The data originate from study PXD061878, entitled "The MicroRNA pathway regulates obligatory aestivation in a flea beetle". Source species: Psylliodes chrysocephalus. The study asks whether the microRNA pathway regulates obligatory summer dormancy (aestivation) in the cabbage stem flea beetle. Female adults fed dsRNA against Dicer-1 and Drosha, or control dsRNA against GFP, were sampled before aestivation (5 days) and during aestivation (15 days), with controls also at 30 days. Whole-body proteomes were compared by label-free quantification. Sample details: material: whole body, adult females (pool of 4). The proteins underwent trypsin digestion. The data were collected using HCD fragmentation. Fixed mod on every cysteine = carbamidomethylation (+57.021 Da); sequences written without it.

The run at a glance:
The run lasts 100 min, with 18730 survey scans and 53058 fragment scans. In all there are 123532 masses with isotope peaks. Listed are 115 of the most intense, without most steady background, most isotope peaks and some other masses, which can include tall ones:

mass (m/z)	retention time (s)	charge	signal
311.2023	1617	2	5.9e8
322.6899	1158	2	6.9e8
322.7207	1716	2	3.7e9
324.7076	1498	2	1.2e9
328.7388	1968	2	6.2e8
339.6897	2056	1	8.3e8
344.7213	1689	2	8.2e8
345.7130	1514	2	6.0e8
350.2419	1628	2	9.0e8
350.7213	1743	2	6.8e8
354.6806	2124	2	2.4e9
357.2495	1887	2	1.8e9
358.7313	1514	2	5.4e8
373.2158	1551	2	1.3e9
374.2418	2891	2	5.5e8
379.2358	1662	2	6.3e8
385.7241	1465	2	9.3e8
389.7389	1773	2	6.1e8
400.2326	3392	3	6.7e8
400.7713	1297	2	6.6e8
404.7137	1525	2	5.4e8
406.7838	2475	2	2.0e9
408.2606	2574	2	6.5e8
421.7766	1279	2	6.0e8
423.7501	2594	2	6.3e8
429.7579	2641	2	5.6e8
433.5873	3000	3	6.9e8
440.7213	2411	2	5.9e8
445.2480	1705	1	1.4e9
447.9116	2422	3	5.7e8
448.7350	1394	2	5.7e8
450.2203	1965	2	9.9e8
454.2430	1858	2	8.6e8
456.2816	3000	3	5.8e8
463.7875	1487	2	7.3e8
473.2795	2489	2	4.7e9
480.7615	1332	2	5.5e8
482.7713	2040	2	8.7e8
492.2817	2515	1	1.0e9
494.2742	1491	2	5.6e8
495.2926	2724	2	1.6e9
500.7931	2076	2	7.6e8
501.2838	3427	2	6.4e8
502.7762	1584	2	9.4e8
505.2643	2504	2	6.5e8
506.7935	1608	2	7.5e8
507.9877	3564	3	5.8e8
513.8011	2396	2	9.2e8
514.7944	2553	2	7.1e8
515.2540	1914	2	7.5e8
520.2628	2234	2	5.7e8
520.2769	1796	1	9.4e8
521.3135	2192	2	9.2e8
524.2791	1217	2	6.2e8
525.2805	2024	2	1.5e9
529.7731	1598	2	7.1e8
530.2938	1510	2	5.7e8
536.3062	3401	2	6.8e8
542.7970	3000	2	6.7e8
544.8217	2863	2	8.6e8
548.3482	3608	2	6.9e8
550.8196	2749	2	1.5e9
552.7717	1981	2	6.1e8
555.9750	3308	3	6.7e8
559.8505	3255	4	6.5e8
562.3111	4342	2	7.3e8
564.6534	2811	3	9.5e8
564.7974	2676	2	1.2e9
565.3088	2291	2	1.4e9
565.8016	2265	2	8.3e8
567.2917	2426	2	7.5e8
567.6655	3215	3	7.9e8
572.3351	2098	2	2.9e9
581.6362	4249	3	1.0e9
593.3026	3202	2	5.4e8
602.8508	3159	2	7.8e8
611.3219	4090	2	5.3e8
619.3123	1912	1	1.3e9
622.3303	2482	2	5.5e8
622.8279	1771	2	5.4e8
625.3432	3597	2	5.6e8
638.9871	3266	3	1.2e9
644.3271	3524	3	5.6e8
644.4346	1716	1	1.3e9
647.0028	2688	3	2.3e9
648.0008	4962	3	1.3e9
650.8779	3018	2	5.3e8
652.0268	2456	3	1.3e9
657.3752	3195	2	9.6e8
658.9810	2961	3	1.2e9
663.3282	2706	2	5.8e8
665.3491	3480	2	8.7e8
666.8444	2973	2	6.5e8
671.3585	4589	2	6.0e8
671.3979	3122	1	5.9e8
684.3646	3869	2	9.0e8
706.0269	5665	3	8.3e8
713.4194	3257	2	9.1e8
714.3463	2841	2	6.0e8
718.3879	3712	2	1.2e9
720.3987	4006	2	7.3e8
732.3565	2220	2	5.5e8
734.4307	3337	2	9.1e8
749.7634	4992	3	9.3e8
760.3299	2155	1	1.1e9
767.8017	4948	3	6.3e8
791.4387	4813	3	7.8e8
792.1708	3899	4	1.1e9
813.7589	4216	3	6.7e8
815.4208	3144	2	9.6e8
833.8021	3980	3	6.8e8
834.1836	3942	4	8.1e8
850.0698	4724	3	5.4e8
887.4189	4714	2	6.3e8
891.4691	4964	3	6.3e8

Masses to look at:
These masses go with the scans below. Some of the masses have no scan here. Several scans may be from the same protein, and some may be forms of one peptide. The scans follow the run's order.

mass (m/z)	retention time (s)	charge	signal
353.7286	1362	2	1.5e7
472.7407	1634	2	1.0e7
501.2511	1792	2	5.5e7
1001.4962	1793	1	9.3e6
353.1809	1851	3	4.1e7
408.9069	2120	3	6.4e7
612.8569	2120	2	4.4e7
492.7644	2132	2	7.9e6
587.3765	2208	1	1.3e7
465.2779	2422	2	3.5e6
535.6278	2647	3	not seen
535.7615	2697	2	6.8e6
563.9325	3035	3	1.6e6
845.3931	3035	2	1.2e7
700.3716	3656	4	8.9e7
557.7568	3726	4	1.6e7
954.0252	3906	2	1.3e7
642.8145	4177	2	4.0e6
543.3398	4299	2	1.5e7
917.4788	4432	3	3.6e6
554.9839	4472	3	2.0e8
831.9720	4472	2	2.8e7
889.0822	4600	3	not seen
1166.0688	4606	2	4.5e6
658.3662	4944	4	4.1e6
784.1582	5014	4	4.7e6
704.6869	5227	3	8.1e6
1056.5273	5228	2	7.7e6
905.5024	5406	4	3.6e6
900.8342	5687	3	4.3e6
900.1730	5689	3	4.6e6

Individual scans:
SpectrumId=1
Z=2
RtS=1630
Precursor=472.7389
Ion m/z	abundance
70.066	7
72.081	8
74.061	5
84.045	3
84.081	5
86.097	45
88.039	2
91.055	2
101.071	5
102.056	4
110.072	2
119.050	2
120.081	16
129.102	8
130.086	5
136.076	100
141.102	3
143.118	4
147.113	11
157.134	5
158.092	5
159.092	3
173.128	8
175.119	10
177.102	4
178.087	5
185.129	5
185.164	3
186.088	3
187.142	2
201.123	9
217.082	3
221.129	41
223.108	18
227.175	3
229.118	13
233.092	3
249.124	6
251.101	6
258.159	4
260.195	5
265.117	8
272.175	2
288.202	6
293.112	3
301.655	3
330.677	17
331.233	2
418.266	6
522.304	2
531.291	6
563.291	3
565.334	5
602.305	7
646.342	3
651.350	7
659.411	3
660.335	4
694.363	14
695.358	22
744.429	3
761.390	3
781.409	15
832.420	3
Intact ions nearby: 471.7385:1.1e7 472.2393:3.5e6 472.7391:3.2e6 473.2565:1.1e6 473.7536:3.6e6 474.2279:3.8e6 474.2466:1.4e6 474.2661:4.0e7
Candidate: YSEFSALK
Confidence in the match: 0.98
Protein: UDP-N-acetylglucosamine diphosphorylase (PSYICH_LOCUS107, A0A9P0CA59)
Fragment assignments:
  147.113 y1
  260.195 y2
  331.233 y3
  418.266 y4
  565.334 y5
  781.409 y7
  251.101 b2
  129.102 y1-H2O
  130.086 y1-NH3
  201.123 y4-NH3²⁺
  233.092 b2-H2O
  223.108 a2
  157.134 internal AL-CO
  185.129 internal AL
  217.082 internal SE
  84.045 imm E-H2O
  84.081 imm K-NH3
  86.097 imm L/I
  102.056 imm E
  120.081 imm F
  136.076 imm Y

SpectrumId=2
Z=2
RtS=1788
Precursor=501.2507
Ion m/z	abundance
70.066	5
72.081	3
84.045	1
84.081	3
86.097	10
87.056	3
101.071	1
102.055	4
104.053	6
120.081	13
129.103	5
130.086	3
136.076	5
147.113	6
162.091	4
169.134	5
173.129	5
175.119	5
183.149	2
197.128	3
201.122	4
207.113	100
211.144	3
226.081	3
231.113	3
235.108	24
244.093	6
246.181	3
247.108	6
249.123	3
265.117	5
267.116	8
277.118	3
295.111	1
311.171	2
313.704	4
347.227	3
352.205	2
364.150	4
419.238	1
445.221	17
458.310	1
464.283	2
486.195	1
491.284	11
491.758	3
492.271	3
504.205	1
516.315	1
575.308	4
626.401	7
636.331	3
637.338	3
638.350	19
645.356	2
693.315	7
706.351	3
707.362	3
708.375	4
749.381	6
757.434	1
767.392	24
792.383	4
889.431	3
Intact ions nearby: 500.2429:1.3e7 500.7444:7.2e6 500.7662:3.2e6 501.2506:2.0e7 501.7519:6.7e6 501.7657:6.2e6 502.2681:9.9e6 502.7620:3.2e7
Candidate: SFEFGSTVK
Confidence in the match: 0.99
Protein: Cytochrome P450 (PSYICH_LOCUS5171, A0A9P0CLY5)
Fragment assignments:
  147.113 y1
  246.181 y2
  347.227 y3
  491.284 y5
  638.350 y6
  767.392 y7
  235.108 b2
  364.150 b3
  129.103 y1-H2O
  130.086 y1-NH3
  749.381 y7-H2O
  207.113 a2
  173.129 internal TV-CO
  201.122 internal TV
  249.123 internal FE-CO
  277.118 internal FE
  72.081 imm V
  84.045 imm E-H2O
  84.081 imm K-NH3
  102.055 imm E
  120.081 imm F

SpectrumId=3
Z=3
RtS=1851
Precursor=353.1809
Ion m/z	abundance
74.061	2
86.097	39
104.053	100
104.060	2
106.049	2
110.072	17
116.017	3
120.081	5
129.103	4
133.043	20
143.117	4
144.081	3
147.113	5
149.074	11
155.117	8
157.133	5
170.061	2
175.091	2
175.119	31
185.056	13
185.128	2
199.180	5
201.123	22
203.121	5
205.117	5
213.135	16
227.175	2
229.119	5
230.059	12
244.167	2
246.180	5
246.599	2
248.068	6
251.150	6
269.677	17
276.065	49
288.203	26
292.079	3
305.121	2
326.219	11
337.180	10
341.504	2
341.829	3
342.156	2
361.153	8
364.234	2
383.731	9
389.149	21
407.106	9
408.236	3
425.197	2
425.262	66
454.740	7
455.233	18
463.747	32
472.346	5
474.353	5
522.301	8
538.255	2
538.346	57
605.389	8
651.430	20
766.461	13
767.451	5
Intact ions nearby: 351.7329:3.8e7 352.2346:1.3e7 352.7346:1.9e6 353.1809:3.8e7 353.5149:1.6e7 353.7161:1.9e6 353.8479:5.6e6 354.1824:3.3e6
Candidate: MCDILHIR
Confidence in the match: 0.99
Protein: Cytochrome P450 (PSYICH_LOCUS5171, A0A9P0CLY5)
Fragment assignments:
  175.119 y1
  288.203 y2
  425.262 y3
  213.135 y3²⁺
  538.346 y4
  269.677 y4²⁺
  651.430 y5
  326.219 y5²⁺
  766.461 y6
  383.731 y6²⁺
  463.747 y7²⁺
  292.079 b2
  407.106 b3
  408.236 y3-NH3
  454.740 y7-H2O²⁺
  455.233 y7-NH3²⁺
  199.180 internal IL-CO
  201.123 internal DI-CO
  227.175 internal IL
  229.119 internal DI
  248.068 internal CD-CO
  251.150 internal LH
  276.065 internal CD
  364.234 internal ILH
  389.149 internal CDI
  86.097 imm L/I
  104.053 imm M
  110.072 imm H
  133.043 imm C(cam)

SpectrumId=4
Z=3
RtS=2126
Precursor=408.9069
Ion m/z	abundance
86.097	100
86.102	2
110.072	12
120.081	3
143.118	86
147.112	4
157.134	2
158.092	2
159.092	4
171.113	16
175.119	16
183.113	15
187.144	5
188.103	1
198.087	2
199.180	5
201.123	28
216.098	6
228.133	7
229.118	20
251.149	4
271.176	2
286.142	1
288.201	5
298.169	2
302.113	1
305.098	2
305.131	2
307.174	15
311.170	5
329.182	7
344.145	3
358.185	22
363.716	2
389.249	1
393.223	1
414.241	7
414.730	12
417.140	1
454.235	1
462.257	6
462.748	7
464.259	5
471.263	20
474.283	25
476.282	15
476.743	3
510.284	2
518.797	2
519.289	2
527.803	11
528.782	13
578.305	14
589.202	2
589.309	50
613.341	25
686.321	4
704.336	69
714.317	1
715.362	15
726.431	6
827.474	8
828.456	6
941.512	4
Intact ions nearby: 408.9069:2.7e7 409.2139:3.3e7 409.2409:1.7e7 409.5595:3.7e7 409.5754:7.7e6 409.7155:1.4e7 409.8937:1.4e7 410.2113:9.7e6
Candidate: GLINTIHSLTR
Confidence in the match: 0.95
Protein: Cytochrome P450 (PSYICH_LOCUS5171, A0A9P0CLY5)
Fragment assignments:
  175.119 y1
  389.249 y3
  476.282 y4
  613.341 y5
  307.174 y5²⁺
  726.431 y6
  363.716 y6²⁺
  827.474 y7
  414.241 y7²⁺
  941.512 y8
  471.263 y8²⁺
  527.803 y9²⁺
  171.113 b2
  158.092 y1-NH3
  298.169 y5-H2O²⁺
  462.257 y8-H2O²⁺
  462.748 y8-NH3²⁺
  518.797 y9-H2O²⁺
  519.289 y9-NH3²⁺
  143.118 a2
  183.113 internal SL-H2O
  188.103 internal NT-CO
  198.087 internal NT-H2O
  201.123 internal SL
  216.098 internal NT
  228.133 internal IN
  251.149 internal IH
  311.170 internal INT-H2O
  329.182 internal INT
  86.097 imm L/I
  110.072 imm H
Likely also present: AVDLLHNAAFR [z=3] - b3 286.142, y3 393.223, y4 464.259, y5 578.305, y6 715.362

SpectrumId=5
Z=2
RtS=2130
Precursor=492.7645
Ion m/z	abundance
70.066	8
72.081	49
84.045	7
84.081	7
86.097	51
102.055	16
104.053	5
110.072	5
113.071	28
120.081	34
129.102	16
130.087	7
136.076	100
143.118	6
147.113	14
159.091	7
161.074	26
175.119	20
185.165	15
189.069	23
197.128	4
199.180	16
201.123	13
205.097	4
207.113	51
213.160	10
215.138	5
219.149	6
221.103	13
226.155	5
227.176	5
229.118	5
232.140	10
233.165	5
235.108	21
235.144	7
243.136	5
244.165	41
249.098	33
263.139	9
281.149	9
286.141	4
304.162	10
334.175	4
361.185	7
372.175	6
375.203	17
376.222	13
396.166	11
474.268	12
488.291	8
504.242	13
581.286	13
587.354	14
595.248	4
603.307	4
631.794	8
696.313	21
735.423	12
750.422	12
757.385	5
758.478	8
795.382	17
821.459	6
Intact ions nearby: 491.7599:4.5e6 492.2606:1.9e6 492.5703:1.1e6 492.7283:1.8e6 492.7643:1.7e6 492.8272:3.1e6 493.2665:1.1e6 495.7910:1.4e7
Candidate: YAYVIMPK
Confidence in the match: 0.99
Protein: Large ribosomal subunit protein uL23m (PSYICH_LOCUS13482, A0A9P0D2E4)
Fragment assignments:
  147.113 y1
  244.165 y2
  375.203 y3
  488.291 y4
  587.354 y5
  750.422 y6
  821.459 y7
  235.108 b2
  129.102 y1-H2O
  130.087 y1-NH3
  226.155 y2-H2O
  207.113 a2
  185.165 internal VI-CO
  213.160 internal VI
  235.144 internal YV-CO
  263.139 internal YV
  334.175 internal AYV
  376.222 internal YVI
  70.066 imm P
  72.081 imm V
  84.081 imm K-NH3
  86.097 imm L/I
  104.053 imm M
  136.076 imm Y

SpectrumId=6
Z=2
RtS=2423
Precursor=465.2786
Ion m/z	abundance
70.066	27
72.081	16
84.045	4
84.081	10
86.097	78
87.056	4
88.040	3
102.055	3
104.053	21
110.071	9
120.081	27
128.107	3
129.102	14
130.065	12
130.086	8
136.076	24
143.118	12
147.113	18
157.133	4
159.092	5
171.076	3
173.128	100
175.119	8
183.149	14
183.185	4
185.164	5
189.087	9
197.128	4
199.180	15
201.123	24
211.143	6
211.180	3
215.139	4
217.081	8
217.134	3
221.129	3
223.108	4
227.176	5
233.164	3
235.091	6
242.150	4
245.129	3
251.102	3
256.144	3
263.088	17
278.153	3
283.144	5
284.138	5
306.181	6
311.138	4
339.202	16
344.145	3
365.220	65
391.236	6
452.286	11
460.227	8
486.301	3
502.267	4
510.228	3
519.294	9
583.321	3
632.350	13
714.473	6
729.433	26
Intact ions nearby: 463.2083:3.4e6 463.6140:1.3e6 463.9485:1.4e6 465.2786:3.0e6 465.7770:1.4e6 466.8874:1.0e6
Candidate: SIPLQLMK
Confidence in the match: 0.80
Protein: Uncharacterized protein (PSYICH_LOCUS10991, A0A9P0D336), if the peptide is right
Fragment assignments:
  147.113 y1
  278.153 y2
  391.236 y3
  519.294 y4
  729.433 y6
  365.220 y6²⁺
  201.123 b2
  129.102 y1-H2O
  130.086 y1-NH3
  502.267 y4-NH3
  173.128 a2
  183.149 internal IP-CO
  211.143 internal IP
  242.150 internal LQ
  245.129 internal LM
  339.202 internal PLQ
  452.286 internal IPLQ
  70.066 imm P
  84.045 imm Q-NH3
  84.081 imm K-NH3
  86.097 imm L/I
  104.053 imm M

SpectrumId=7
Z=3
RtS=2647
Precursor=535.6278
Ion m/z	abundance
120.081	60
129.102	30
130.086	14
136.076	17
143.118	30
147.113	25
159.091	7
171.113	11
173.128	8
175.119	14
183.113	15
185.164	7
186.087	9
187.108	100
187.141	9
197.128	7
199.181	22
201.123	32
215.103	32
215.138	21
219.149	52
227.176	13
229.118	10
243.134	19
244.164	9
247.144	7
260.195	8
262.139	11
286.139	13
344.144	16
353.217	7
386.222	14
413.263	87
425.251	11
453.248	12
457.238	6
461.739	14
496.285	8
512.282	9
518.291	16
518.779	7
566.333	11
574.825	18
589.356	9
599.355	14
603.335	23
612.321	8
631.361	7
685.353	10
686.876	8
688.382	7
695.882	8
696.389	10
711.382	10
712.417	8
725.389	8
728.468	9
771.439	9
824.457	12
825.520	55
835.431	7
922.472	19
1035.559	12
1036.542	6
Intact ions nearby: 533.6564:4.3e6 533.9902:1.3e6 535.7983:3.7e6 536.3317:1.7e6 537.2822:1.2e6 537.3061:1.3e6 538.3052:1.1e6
Candidate: DVEIILSSHVHIDK
Confidence in the match: 0.99
Protein: Cytochrome P450 (PSYICH_LOCUS5171, A0A9P0CLY5)
Fragment assignments:
  147.113 y1
  262.139 y2
  512.282 y4
  835.431 y7
  922.472 y8
  461.739 y8²⁺
  1035.559 y9
  574.825 y10²⁺
  631.361 y11²⁺
  695.882 y12²⁺
  215.103 b2
  344.144 b3
  129.102 y1-H2O
  130.086 y1-NH3
  686.876 y12-H2O²⁺
  187.108 a2
  696.389 y12²⁺ M+1

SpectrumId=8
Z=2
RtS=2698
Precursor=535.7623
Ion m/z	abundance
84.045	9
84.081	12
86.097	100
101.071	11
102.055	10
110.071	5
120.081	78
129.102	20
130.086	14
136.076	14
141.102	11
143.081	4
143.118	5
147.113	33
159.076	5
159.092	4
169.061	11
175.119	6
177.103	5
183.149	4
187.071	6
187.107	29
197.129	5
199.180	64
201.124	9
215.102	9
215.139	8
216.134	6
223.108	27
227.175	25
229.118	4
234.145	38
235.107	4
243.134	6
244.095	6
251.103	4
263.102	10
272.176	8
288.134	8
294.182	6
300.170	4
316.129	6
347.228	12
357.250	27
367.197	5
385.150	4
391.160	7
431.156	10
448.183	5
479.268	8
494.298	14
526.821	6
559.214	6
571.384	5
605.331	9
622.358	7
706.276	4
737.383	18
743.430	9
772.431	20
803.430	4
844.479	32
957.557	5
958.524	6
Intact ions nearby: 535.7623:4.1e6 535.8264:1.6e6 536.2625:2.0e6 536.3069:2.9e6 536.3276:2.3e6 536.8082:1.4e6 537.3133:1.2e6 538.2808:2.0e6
Candidate: EGFDQFLSK
Confidence in the match: 0.99
Protein: Large ribosomal subunit protein uL23m (PSYICH_LOCUS13482, A0A9P0D2E4)
Fragment assignments:
  147.113 y1
  234.145 y2
  347.228 y3
  494.298 y4
  622.358 y5
  737.383 y6
  187.071 b2
  129.102 y1-H2O
  130.086 y1-NH3
  216.134 y2-H2O
  605.331 y5-NH3
  169.061 b2-H2O
  316.129 b3-H2O
  431.156 b4-H2O
  559.214 b5-H2O
  102.055 a1
  159.076 a2
  201.124 internal LS
  235.107 internal FD-CO
  244.095 internal DQ
  263.102 internal FD
  391.160 internal FDQ
  448.183 internal GFDQ
  84.045 imm E-H2O
  84.081 imm K-NH3
  86.097 imm L/I
  101.071 imm Q
  120.081 imm F
Likely also present: LLTGDLTPLK [z=2] - b2 227.175, y3 357.250, y5 571.384, y7 743.430, y8 844.479, y9 957.557

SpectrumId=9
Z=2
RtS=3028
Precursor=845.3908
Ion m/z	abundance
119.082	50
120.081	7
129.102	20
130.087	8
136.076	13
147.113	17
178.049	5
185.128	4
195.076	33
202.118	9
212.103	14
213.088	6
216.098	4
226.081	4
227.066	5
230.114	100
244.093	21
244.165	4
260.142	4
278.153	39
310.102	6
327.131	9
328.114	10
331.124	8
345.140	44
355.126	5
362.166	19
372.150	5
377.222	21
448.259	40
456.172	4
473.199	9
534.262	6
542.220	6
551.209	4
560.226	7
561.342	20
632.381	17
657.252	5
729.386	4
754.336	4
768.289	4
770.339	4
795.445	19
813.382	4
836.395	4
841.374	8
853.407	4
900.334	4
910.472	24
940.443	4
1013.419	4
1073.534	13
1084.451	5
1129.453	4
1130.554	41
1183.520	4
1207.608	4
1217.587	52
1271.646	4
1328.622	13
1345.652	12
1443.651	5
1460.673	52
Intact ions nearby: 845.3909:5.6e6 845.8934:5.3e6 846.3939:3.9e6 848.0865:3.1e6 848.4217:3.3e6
Candidate: TQDQSGYDYALAVMK
Confidence in the match: 0.99
Protein: Cytochrome P450 (PSYICH_LOCUS5171, A0A9P0CLY5)
Fragment assignments:
  147.113 y1
  278.153 y2
  377.222 y3
  448.259 y4
  561.342 y5
  632.381 y6
  795.445 y7
  910.472 y8
  1073.534 y9
  1130.554 y10
  1217.587 y11
  1345.652 y12
  1460.673 y13
  230.114 b2
  345.140 b3
  473.199 b4
  560.226 b5
  1129.453 b10
  129.102 y1-H2O
  130.087 y1-NH3
  260.142 y2-H2O
  1328.622 y12-NH3
  1443.651 y13-NH3
  212.103 b2-H2O
  213.088 b2-NH3
  327.131 b3-H2O
  328.114 b3-NH3
  456.172 b4-NH3
  542.220 b5-H2O
  202.118 a2
  836.395 prec-H2O²⁺
  185.128 internal AL
  216.098 internal QS
  244.093 internal QD
  331.124 internal DQS
  372.150 internal QDQ
  136.076 imm Y

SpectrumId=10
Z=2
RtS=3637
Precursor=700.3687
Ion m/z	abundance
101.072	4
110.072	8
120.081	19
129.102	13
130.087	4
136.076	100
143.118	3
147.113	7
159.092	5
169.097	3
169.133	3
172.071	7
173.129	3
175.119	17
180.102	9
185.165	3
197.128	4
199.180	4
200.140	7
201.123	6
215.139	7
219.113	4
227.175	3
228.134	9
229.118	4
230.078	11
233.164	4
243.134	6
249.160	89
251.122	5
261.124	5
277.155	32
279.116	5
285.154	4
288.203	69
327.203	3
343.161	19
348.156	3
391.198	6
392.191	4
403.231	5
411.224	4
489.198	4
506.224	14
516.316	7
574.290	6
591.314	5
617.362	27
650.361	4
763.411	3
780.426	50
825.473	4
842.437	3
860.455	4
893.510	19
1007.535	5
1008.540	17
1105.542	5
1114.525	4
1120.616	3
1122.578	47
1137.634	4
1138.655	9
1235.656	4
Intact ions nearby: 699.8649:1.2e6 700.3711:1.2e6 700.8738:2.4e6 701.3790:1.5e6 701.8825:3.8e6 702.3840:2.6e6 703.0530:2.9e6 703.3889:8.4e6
Candidate: YLNDLYTLDIR with an M+1 precursor
Confidence in the match: 0.99
Protein: Fibronectin type-III domain-containing protein (PSYICH_LOCUS4394, A0A9P0CJL8)
Fragment assignments:
  175.119 y1
  288.203 y2
  403.231 y3
  516.316 y4
  617.362 y5
  780.426 y6
  893.510 y7
  1008.540 y8
  1122.578 y9
  1235.656 y10
  277.155 b2
  391.198 b3
  506.224 b4
  489.198 b4-NH3
  249.160 a2
  197.128 internal TL-H2O
  200.140 internal LN-CO
  201.123 internal DL-CO
  215.139 internal TL
  228.134 internal LN
  229.118 internal DL
  230.078 internal ND
  343.161 internal LND
  136.076 imm Y

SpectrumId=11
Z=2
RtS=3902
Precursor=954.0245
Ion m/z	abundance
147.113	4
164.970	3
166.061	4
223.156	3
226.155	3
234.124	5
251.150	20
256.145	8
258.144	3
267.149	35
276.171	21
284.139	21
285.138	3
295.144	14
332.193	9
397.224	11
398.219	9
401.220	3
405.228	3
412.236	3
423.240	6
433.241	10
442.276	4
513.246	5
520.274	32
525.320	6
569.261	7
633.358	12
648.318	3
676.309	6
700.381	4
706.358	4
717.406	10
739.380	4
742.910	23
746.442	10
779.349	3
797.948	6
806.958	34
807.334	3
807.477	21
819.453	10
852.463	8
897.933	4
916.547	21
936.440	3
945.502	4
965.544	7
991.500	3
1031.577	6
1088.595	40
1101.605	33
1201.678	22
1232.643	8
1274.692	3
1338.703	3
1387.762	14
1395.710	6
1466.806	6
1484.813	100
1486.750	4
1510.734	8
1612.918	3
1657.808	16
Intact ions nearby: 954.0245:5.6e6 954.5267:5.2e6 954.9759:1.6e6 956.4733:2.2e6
Candidate: FFKPWLGDGLLISTGQK
Confidence in the match: 0.99
Protein: Cytochrome P450 (PSYICH_LOCUS5171, A0A9P0CLY5)
Fragment assignments:
  147.113 y1
  332.193 y3
  433.241 y4
  520.274 y5
  633.358 y6
  746.442 y7
  916.547 y9
  1031.577 y10
  1088.595 y11
  1201.678 y12
  1484.813 y14
  742.910 y14²⁺
  1612.918 y15
  806.958 y15²⁺
  295.144 b2
  423.240 b3
  819.453 b6
  991.500 b8
  1274.692 b11
  258.144 y2-NH3
  1466.806 y14-H2O
  797.948 y15-H2O²⁺
  405.228 b3-H2O
  267.149 a2
  226.155 internal KP
  256.145 internal PW-CO
  276.171 internal FK
  284.139 internal PW
  397.224 internal PWL
  412.236 internal KPW
  525.320 internal KPWL

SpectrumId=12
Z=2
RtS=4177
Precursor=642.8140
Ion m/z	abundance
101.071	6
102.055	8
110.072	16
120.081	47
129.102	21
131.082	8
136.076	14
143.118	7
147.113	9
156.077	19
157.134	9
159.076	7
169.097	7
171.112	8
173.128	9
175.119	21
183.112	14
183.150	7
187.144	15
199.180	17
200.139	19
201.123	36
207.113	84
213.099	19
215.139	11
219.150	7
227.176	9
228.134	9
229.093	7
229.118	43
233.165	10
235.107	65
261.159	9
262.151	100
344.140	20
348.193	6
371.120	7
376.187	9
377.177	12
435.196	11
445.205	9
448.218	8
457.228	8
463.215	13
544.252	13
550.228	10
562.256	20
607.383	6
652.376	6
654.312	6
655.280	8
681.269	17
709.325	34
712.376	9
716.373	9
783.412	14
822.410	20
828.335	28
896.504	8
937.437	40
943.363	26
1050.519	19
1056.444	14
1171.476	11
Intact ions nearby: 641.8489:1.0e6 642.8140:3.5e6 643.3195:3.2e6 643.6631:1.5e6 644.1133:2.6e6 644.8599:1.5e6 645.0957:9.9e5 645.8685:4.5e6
Candidate: SFIDLFNAN[Deamidated]SR
Confidence in the match: 0.99
Protein: Cytochrome P450 (PSYICH_LOCUS5171, A0A9P0CLY5)
Fragment assignments:
  175.119 y1
  262.151 y2
  377.177 y3
  448.218 y4
  562.256 y5
  709.325 y6
  822.410 y7
  937.437 y8
  1050.519 y9
  235.107 b2
  348.193 b3
  463.215 b4
  544.252 y5-H2O
  445.205 b4-H2O
  207.113 a2
  201.123 internal ID-CO
  229.118 internal ID
  233.165 internal FI-CO
  261.159 internal FI
  376.187 internal FID
  120.081 imm F

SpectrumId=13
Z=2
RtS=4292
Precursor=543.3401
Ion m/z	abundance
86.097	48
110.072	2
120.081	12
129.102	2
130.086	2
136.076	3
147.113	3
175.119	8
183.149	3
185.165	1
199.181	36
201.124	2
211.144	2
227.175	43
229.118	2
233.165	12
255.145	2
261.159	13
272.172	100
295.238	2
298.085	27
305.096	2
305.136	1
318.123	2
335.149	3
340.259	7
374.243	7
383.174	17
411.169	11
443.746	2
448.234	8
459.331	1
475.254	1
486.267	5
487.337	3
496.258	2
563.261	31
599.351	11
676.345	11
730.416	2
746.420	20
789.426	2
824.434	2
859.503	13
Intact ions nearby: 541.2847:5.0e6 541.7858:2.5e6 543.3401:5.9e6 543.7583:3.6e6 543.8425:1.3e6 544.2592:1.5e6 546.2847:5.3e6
Candidate: LLIFLVDPR
Confidence in the match: 0.99
Protein: Cytochrome P450 (PSYICH_LOCUS5171, A0A9P0CLY5)
Fragment assignments:
  175.119 y1
  272.172 y2
  486.267 y4
  599.351 y5
  746.420 y6
  859.503 y7
  227.175 b2
  340.259 b3
  255.145 y2-NH3
  199.181 a2
  233.165 internal IF-CO
  261.159 internal IF
  374.243 internal LIF
  475.254 internal FLVD
  86.097 imm L/I
  120.081 imm F

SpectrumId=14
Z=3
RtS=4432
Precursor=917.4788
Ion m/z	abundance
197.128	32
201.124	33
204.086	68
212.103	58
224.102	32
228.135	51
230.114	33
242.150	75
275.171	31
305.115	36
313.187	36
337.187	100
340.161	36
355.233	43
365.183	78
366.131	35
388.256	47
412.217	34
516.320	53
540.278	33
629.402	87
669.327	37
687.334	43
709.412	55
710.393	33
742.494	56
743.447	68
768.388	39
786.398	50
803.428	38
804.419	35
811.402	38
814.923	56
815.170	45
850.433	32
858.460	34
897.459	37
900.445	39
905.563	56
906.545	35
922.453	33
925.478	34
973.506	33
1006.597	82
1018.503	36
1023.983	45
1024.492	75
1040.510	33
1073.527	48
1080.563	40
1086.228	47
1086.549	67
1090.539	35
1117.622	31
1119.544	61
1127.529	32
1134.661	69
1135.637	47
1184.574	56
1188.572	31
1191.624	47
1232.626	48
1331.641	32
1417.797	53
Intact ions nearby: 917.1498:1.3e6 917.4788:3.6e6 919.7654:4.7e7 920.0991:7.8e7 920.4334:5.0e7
Candidate: AGTQSLEVNWTGSPSVQTYILQIQK with an M+2 precursor
Confidence in the match: 0.99
Protein: Fibronectin type-III domain-containing protein (PSYICH_LOCUS4394, A0A9P0CJL8)
Fragment assignments:
  275.171 y2
  388.256 y3
  516.320 y4
  629.402 y5
  742.494 y6
  905.563 y7
  1006.597 y8
  1134.661 y9
  1417.797 y12
  709.412 y12²⁺
  230.114 b3
  687.334 b7
  786.398 b8
  900.445 b9
  1331.641 b13
  1117.622 y9-NH3
  973.506 y17-NH3²⁺
  212.103 b3-H2O
  340.161 b4-H2O
  540.278 b6-H2O
  669.327 b7-H2O
  768.388 b8-H2O
  355.233 internal ILQ

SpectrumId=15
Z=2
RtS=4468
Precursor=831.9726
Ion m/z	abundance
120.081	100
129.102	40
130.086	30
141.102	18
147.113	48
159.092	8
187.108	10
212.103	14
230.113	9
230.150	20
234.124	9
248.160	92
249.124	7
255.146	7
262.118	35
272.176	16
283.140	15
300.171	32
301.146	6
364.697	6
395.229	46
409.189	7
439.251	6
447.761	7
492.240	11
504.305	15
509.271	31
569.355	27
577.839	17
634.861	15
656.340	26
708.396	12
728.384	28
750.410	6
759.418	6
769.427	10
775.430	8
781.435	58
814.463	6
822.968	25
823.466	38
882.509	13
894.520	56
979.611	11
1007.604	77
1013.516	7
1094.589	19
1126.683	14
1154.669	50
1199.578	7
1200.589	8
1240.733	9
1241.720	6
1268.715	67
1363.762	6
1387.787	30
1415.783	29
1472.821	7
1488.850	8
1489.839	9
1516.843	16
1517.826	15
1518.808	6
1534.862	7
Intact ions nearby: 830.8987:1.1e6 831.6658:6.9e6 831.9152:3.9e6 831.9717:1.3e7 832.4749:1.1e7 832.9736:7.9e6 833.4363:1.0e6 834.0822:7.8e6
Candidate: IWLRPDIIFNFTK
Confidence in the match: 0.99
Protein: Cytochrome P450 (PSYICH_LOCUS5171, A0A9P0CLY5)
Fragment assignments:
  147.113 y1
  248.160 y2
  395.229 y3
  509.271 y4
  656.340 y5
  769.427 y6
  882.509 y7
  1094.589 y9
  1363.762 y11
  775.430 y12²⁺
  300.171 b2
  569.355 b4
  781.435 b6
  894.520 b7
  447.761 b7²⁺
  1007.604 b8
  504.305 b8²⁺
  1154.669 b9
  577.839 b9²⁺
  1268.715 b10
  634.861 b10²⁺
  1415.783 b11
  708.396 b11²⁺
  1516.843 b12
  129.102 y1-H2O
  130.086 y1-NH3
  230.150 y2-H2O
  492.240 y4-NH3
  439.251 b7-NH3²⁺
  750.410 b12-NH3²⁺
  272.176 a2
  979.611 a8
  1126.683 a9
  1387.787 a11
  822.968 prec-H2O²⁺
  823.466 prec-NH3²⁺
  234.124 internal FN-CO
  249.124 internal FT
  262.118 internal FN
  409.189 internal FNF
  120.081 imm F
  159.092 imm W

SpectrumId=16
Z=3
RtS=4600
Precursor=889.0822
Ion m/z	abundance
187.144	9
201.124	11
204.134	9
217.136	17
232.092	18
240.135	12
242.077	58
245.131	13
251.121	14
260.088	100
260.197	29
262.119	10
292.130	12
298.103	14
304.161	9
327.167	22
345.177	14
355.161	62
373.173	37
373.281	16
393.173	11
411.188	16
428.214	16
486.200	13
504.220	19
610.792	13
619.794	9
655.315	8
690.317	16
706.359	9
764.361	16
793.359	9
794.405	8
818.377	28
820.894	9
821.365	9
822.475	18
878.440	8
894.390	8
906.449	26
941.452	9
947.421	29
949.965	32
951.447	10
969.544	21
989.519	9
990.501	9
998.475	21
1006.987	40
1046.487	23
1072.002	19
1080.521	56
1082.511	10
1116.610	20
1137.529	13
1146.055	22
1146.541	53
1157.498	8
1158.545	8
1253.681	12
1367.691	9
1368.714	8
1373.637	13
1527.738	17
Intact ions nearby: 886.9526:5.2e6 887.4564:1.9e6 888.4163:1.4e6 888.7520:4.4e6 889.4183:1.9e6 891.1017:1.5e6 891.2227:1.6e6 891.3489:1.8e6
Candidate: DGSLMFNSGNICNHFFSTNFLIK with an M+2 precursor
Confidence in the match: 0.98
Protein: UDP-N-acetylglucosamine diphosphorylase (PSYICH_LOCUS107, A0A9P0CA59)
Fragment assignments:
  260.197 y2
  373.281 y3
  187.144 y3²⁺
  822.475 y7
  969.544 y8
  1116.610 y9
  1253.681 y10
  1367.691 y11
  1527.738 y12
  906.449 y15²⁺
  949.965 y16²⁺
  1006.987 y17²⁺
  1080.521 y18²⁺
  1146.055 y19²⁺
  260.088 b3
  373.173 b4
  504.220 b5
  941.452 y16-NH3²⁺
  998.475 y17-NH3²⁺
  1072.002 y18-NH3²⁺
  1137.529 y19-NH3²⁺
  242.077 b3-H2O
  355.161 b4-H2O
  486.200 b5-H2O
  232.092 a3
  345.177 a4
  201.124 internal SL
  217.136 internal LM-CO
  245.131 internal LM
  262.119 internal FN

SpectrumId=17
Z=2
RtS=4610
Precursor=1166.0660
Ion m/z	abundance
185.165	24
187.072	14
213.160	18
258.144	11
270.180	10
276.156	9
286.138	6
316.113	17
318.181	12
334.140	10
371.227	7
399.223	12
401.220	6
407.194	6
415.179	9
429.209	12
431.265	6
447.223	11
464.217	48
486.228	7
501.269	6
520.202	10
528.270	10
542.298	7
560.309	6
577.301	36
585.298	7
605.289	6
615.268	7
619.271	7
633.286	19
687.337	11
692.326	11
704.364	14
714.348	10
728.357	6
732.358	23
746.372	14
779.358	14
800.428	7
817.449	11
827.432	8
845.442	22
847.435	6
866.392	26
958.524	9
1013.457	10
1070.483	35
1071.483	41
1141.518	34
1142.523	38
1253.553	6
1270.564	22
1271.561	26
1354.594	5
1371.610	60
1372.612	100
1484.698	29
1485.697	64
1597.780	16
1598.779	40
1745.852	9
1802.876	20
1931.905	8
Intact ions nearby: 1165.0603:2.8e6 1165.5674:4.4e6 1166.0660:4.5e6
Candidate: unidentified
Some peaks fit a peptide that may have been co-isolated: LVGEEGFLITEAGFSSDIGMEK [z=2] - b2 213.160, b3 270.180, y2 276.156, b4 399.223, y3 407.194, y4 464.217, b5 528.270, y5 577.301, y6 692.326, b7 732.358, y7 779.358, b8 845.442, y8 866.392, b9 958.524, y9 1013.457, y10 1070.483, y11 1141.518, y12 1270.564, y13 1371.610, y14 1484.698, y15 1597.780

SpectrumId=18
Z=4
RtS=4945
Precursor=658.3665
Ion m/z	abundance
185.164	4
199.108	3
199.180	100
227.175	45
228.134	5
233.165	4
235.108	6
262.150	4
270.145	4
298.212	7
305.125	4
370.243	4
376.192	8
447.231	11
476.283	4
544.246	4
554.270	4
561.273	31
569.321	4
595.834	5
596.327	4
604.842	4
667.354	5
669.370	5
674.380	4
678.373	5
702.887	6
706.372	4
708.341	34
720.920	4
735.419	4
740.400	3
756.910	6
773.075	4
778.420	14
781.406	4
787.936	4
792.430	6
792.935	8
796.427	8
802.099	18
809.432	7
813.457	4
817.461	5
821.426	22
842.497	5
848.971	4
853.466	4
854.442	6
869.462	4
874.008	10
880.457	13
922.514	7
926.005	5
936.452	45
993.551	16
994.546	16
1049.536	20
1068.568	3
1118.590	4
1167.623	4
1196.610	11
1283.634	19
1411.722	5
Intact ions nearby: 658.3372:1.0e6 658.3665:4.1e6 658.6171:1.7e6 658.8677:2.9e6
Candidate: LIAPTFHLNVLKSFIDLFNANSR
Confidence in the match: 0.99
Protein: Cytochrome P450 (PSYICH_LOCUS5171, A0A9P0CLY5)
Fragment assignments:
  262.150 y2
  376.192 y3
  447.231 y4
  561.273 y5
  708.341 y6
  821.426 y7
  936.452 y8
  1049.536 y9
  1196.610 y10
  1283.634 y11
  1411.722 y12
  706.372 y12²⁺
  869.462 y15²⁺
  926.005 y16²⁺
  994.546 y17²⁺
  1118.590 y19²⁺
  778.420 y20³⁺
  802.099 y21³⁺
  227.175 b2
  298.212 b3
  544.246 y5-NH3
  199.180 a2
  199.108 internal PT
  228.134 internal LN
  235.108 internal SF
  270.145 internal APT
  476.283 internal LKSF

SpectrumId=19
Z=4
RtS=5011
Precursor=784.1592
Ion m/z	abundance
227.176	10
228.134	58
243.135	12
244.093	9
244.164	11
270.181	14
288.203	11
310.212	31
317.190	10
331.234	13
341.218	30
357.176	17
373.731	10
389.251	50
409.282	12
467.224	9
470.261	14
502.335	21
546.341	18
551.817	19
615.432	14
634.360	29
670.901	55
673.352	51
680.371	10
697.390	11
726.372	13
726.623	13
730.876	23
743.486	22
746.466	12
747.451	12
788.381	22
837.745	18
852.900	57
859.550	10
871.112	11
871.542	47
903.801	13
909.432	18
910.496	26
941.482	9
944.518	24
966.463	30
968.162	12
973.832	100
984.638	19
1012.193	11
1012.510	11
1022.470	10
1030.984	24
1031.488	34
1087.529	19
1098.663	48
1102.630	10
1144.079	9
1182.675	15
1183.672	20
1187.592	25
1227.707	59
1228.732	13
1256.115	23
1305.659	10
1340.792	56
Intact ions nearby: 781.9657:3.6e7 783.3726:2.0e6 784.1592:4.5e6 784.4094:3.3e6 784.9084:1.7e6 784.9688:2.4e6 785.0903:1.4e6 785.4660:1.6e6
Candidate: VNPLVVHSLIENIEDDIRDVASEEDAIK with an M+1 precursor
Confidence in the match: 0.98
Protein: Uncharacterized protein (PSYICH_LOCUS10991, A0A9P0D336)
Fragment assignments:
  331.234 y3
  673.352 y12²⁺
  788.381 y14²⁺
  852.900 y15²⁺
  909.432 y16²⁺
  966.463 y17²⁺
  1030.984 y18²⁺
  1087.529 y19²⁺
  1144.079 y20²⁺
  1187.592 y21²⁺
  1256.115 y22²⁺
  837.745 y22³⁺
  1305.659 y23²⁺
  903.801 y24³⁺
  941.482 y25³⁺
  973.832 y26³⁺
  1022.470 y18-NH3²⁺
  1183.672 b11-H2O
  310.212 internal PLV
  357.176 internal IEN
  409.282 internal PLVV
  470.261 internal LIEN
  546.341 internal PLVVH
  1031.488 y18²⁺ M+1

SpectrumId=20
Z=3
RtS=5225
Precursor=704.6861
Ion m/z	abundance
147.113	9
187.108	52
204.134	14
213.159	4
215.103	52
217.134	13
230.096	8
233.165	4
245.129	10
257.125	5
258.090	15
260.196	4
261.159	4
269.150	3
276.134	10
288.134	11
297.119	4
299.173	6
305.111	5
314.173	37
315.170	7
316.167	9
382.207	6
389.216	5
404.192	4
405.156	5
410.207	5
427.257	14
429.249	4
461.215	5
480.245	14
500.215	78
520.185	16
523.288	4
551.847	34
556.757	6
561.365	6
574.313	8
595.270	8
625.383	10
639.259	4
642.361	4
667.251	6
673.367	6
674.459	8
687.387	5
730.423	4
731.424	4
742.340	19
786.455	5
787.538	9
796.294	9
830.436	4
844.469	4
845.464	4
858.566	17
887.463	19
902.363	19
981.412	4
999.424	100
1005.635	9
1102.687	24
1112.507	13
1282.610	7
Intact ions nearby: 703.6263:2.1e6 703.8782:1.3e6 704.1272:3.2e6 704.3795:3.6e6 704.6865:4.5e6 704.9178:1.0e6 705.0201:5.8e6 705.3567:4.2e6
Candidate: DVVLFQQGLLPCFDFEGK
Confidence in the match: 0.99
Protein: UDP-N-acetylglucosamine diphosphorylase (PSYICH_LOCUS107, A0A9P0CA59)
Fragment assignments:
  147.113 y1
  204.134 y2
  480.245 y4
  595.270 y5
  742.340 y6
  902.363 y7
  999.424 y8
  500.215 y8²⁺
  1112.507 y9
  556.757 y9²⁺
  1282.610 y11
  215.103 b2
  314.173 b3
  427.257 b4
  830.436 b7
  887.463 b8
  981.412 y8-H2O
  187.108 a2
  213.159 internal VL
  230.096 internal PC-CO
  233.165 internal LF-CO
  257.125 internal QQ
  258.090 internal PC
  261.159 internal LF
  276.134 internal FQ
  299.173 internal QGL
  389.216 internal LFQ
  404.192 internal FQQ
  405.156 internal PCF
  461.215 internal FQQG
  520.185 internal PCFD
  667.251 internal PCFDF
  796.294 internal PCFDFE
Likely also present: ASFPFALLTSILK [z=2] - y2 260.196, y5 561.365, y8 858.566, y9 1005.635, y10 1102.687

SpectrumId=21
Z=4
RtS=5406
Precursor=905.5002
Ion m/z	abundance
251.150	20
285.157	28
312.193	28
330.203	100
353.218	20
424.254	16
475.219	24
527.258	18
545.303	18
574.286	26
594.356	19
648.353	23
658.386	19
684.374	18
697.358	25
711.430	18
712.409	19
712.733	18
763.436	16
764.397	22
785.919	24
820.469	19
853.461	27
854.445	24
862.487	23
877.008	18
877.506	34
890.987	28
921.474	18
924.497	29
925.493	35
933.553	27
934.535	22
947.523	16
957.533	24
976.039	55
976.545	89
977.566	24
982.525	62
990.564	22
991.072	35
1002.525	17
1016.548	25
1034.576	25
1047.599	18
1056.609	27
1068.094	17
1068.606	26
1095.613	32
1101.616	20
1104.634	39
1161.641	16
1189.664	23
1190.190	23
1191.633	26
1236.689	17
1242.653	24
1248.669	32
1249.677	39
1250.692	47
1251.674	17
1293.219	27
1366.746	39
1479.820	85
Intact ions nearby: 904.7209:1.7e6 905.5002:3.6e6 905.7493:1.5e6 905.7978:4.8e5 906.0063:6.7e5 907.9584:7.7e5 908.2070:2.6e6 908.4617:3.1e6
Candidate: HLNELADKIPGPDGLPIIGLALEFIGSSSEIFKK
Confidence in the match: 0.90
Protein: Cytochrome P450 (PSYICH_LOCUS5171, A0A9P0CLY5)
Fragment assignments:
  925.493 y8
  982.525 y9
  1095.613 y10
  1242.653 y11
  976.545 y18²⁺
  1293.219 y25²⁺
  862.487 y25³⁺
  251.150 b2
  921.474 b8
  1034.576 b9
  785.919 b15²⁺
  890.987 b17²⁺
  947.523 b18²⁺
  976.039 b19²⁺
  1068.094 b21²⁺
  712.409 b21³⁺
  820.469 y7-H2O
  1101.616 y21-NH3²⁺
  1016.548 b9-H2O

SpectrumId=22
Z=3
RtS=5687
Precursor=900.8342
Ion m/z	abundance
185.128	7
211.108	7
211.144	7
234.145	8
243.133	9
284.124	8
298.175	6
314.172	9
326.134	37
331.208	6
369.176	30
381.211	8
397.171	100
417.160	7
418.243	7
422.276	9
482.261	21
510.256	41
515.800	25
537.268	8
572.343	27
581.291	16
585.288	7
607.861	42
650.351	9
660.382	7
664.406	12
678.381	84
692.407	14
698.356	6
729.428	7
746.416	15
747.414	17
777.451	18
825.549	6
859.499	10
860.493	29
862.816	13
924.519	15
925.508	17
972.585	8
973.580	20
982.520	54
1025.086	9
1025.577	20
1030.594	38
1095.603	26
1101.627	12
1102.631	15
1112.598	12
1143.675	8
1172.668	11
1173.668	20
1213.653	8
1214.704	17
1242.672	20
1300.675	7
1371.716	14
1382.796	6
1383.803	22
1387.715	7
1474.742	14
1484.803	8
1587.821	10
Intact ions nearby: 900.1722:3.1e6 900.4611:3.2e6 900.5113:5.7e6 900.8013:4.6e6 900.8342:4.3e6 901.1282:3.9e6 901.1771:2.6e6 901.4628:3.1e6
Candidate: IPGPDGLPIIGLALEFIGSSSEIFKK with an M+2 precursor
Confidence in the match: 0.85
Next best: PIGPDGLPIIGLALEFIGSSSEIFKK with an M+2 precursor (confidence 0.05)
Two adjacent residues could be the other way round.
Protein: Cytochrome P450 (PSYICH_LOCUS5171, A0A9P0CLY5)
Fragment assignments for the first candidate:
  422.276 y3
  664.406 y5
  925.508 y8
  982.520 y9
  1095.603 y10
  1242.672 y11
  1371.716 y12
  1484.803 y13
  1025.086 y19²⁺
  211.144 b2
  537.268 b6
  650.351 b7
  860.493 b9
  973.580 b10
  1030.594 b11
  1143.675 b12
  1214.704 b13
  1101.627 y21-NH3²⁺
  314.172 internal ALE

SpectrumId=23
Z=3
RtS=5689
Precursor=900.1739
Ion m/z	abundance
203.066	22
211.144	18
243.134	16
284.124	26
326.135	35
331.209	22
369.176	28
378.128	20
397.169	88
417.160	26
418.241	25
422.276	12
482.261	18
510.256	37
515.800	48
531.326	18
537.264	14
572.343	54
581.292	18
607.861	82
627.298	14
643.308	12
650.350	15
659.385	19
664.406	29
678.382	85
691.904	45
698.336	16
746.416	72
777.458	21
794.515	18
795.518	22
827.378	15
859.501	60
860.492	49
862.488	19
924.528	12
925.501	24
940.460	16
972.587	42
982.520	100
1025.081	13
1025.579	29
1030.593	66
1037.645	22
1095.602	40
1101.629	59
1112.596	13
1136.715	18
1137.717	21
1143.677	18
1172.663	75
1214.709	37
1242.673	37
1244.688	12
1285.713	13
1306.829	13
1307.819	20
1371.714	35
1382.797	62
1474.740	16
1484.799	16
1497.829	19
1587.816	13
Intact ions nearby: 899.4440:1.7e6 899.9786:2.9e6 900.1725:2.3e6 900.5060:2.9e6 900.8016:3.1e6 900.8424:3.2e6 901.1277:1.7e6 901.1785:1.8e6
Against scan 21, this peptide measures about 920.47 Da lighter. Shared peaks include that scan's y8, y9, y10 and y11.
Candidate: IPGPDGLPIIGLALEFIGSSSEIFKK
Confidence in the match: 0.90
Next best: PIGPDGLPIIGLALEFIGSSSEIFKK (confidence 0.10)
Two adjacent residues could be the other way round.
Protein: Cytochrome P450 (PSYICH_LOCUS5171, A0A9P0CLY5)
Fragment assignments for the first candidate:
  422.276 y3
  664.406 y5
  925.501 y8
  982.520 y9
  1095.602 y10
  1242.673 y11
  1371.714 y12
  1484.799 y13
  1025.081 y19²⁺
  1244.688 y24²⁺
  211.144 b2
  537.264 b6
  650.350 b7
  860.492 b9
  1030.593 b11
  1143.677 b12
  1214.709 b13
  1101.629 y21-NH3²⁺
  1025.579 y19²⁺ M+1

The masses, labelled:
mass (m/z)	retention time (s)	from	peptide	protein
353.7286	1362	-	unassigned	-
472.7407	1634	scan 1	YSEFSALK	UDP-N-acetylglucosamine diphosphorylase (A0A9P0CA59)
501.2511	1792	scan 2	SFEFGSTVK	Cytochrome P450 (A0A9P0CLY5)
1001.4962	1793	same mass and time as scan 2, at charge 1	SFEFGSTVK	Cytochrome P450 (A0A9P0CLY5)
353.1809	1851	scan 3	MCDILHIR	Cytochrome P450 (A0A9P0CLY5)
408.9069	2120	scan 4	GLINTIHSLTR	Cytochrome P450 (A0A9P0CLY5)
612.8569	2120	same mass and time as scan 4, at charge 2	GLINTIHSLTR	Cytochrome P450 (A0A9P0CLY5)
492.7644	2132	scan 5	YAYVIMPK	Large ribosomal subunit protein uL23m (A0A9P0D2E4)
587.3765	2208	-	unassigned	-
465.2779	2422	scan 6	SIPLQLMK (uncertain)	Uncharacterized protein (A0A9P0D336), if the peptide is right
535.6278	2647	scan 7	DVEIILSSHVHIDK	Cytochrome P450 (A0A9P0CLY5)
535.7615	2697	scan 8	EGFDQFLSK	Large ribosomal subunit protein uL23m (A0A9P0D2E4)
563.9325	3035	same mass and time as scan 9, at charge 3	TQDQSGYDYALAVMK	Cytochrome P450 (A0A9P0CLY5)
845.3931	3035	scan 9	TQDQSGYDYALAVMK	Cytochrome P450 (A0A9P0CLY5)
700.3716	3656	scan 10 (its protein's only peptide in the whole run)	YLNDLYTLDIR with an M+1 precursor	Fibronectin type-III domain-containing protein (A0A9P0CJL8) (rests on one peptide)
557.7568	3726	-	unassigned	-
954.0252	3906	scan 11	FFKPWLGDGLLISTGQK	Cytochrome P450 (A0A9P0CLY5)
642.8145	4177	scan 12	SFIDLFNAN[Deamidated]SR	Cytochrome P450 (A0A9P0CLY5)
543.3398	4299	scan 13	LLIFLVDPR	Cytochrome P450 (A0A9P0CLY5)
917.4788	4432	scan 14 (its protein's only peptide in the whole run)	AGTQSLEVNWTGSPSVQTYILQIQK with an M+2 precursor	Fibronectin type-III domain-containing protein (A0A9P0CJL8) (rests on one peptide)
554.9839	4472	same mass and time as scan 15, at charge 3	IWLRPDIIFNFTK	Cytochrome P450 (A0A9P0CLY5)
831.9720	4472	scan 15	IWLRPDIIFNFTK	Cytochrome P450 (A0A9P0CLY5)
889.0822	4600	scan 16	DGSLMFNSGNICNHFFSTNFLIK with an M+2 precursor	UDP-N-acetylglucosamine diphosphorylase (A0A9P0CA59)
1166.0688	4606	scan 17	unassigned	-
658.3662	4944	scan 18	LIAPTFHLNVLKSFIDLFNANSR	Cytochrome P450 (A0A9P0CLY5)
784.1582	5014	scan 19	VNPLVVHSLIENIEDDIRDVASEEDAIK with an M+1 precursor	Uncharacterized protein (A0A9P0D336)
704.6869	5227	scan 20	DVVLFQQGLLPCFDFEGK	UDP-N-acetylglucosamine diphosphorylase (A0A9P0CA59)
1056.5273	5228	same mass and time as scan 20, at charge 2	DVVLFQQGLLPCFDFEGK	UDP-N-acetylglucosamine diphosphorylase (A0A9P0CA59)
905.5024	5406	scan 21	HLNELADKIPGPDGLPIIGLALEFIGSSSEIFKK	Cytochrome P450 (A0A9P0CLY5)
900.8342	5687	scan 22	IPGPDGLPIIGLALEFIGSSSEIFKK with an M+2 precursor	Cytochrome P450 (A0A9P0CLY5)
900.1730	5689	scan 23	IPGPDGLPIIGLALEFIGSSSEIFKK	Cytochrome P450 (A0A9P0CLY5)

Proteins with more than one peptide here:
- Scans 1, 16 and 20: 3 peptides of UDP-N-acetylglucosamine diphosphorylase (PSYICH_LOCUS107, A0A9P0CA59). These scans cover residues 190-207, 318-340 and 400-407 of its 501 residues.
- Scans 2, 3, 4, 7, 9, 11, 12, 13, 15, 18, 21, 22 and 23: 12 peptides of Cytochrome P450 (PSYICH_LOCUS5171, A0A9P0CLY5). These scans cover residues 44-77, 82-90, 97-119, 125-141, 148-170, 209-231, 235-247 and 254-264 of its 561 residues.
- Scans 5 and 8: 2 peptides of Large ribosomal subunit protein uL23m (PSYICH_LOCUS13482, A0A9P0D2E4). These scans cover residues 93-100 and 130-138 of its 151 residues.
- Scans 10 and 14: 2 peptides of Fibronectin type-III domain-containing protein (PSYICH_LOCUS4394, A0A9P0CJL8). These scans cover residues 158-168 and 363-387 of its 1207 residues.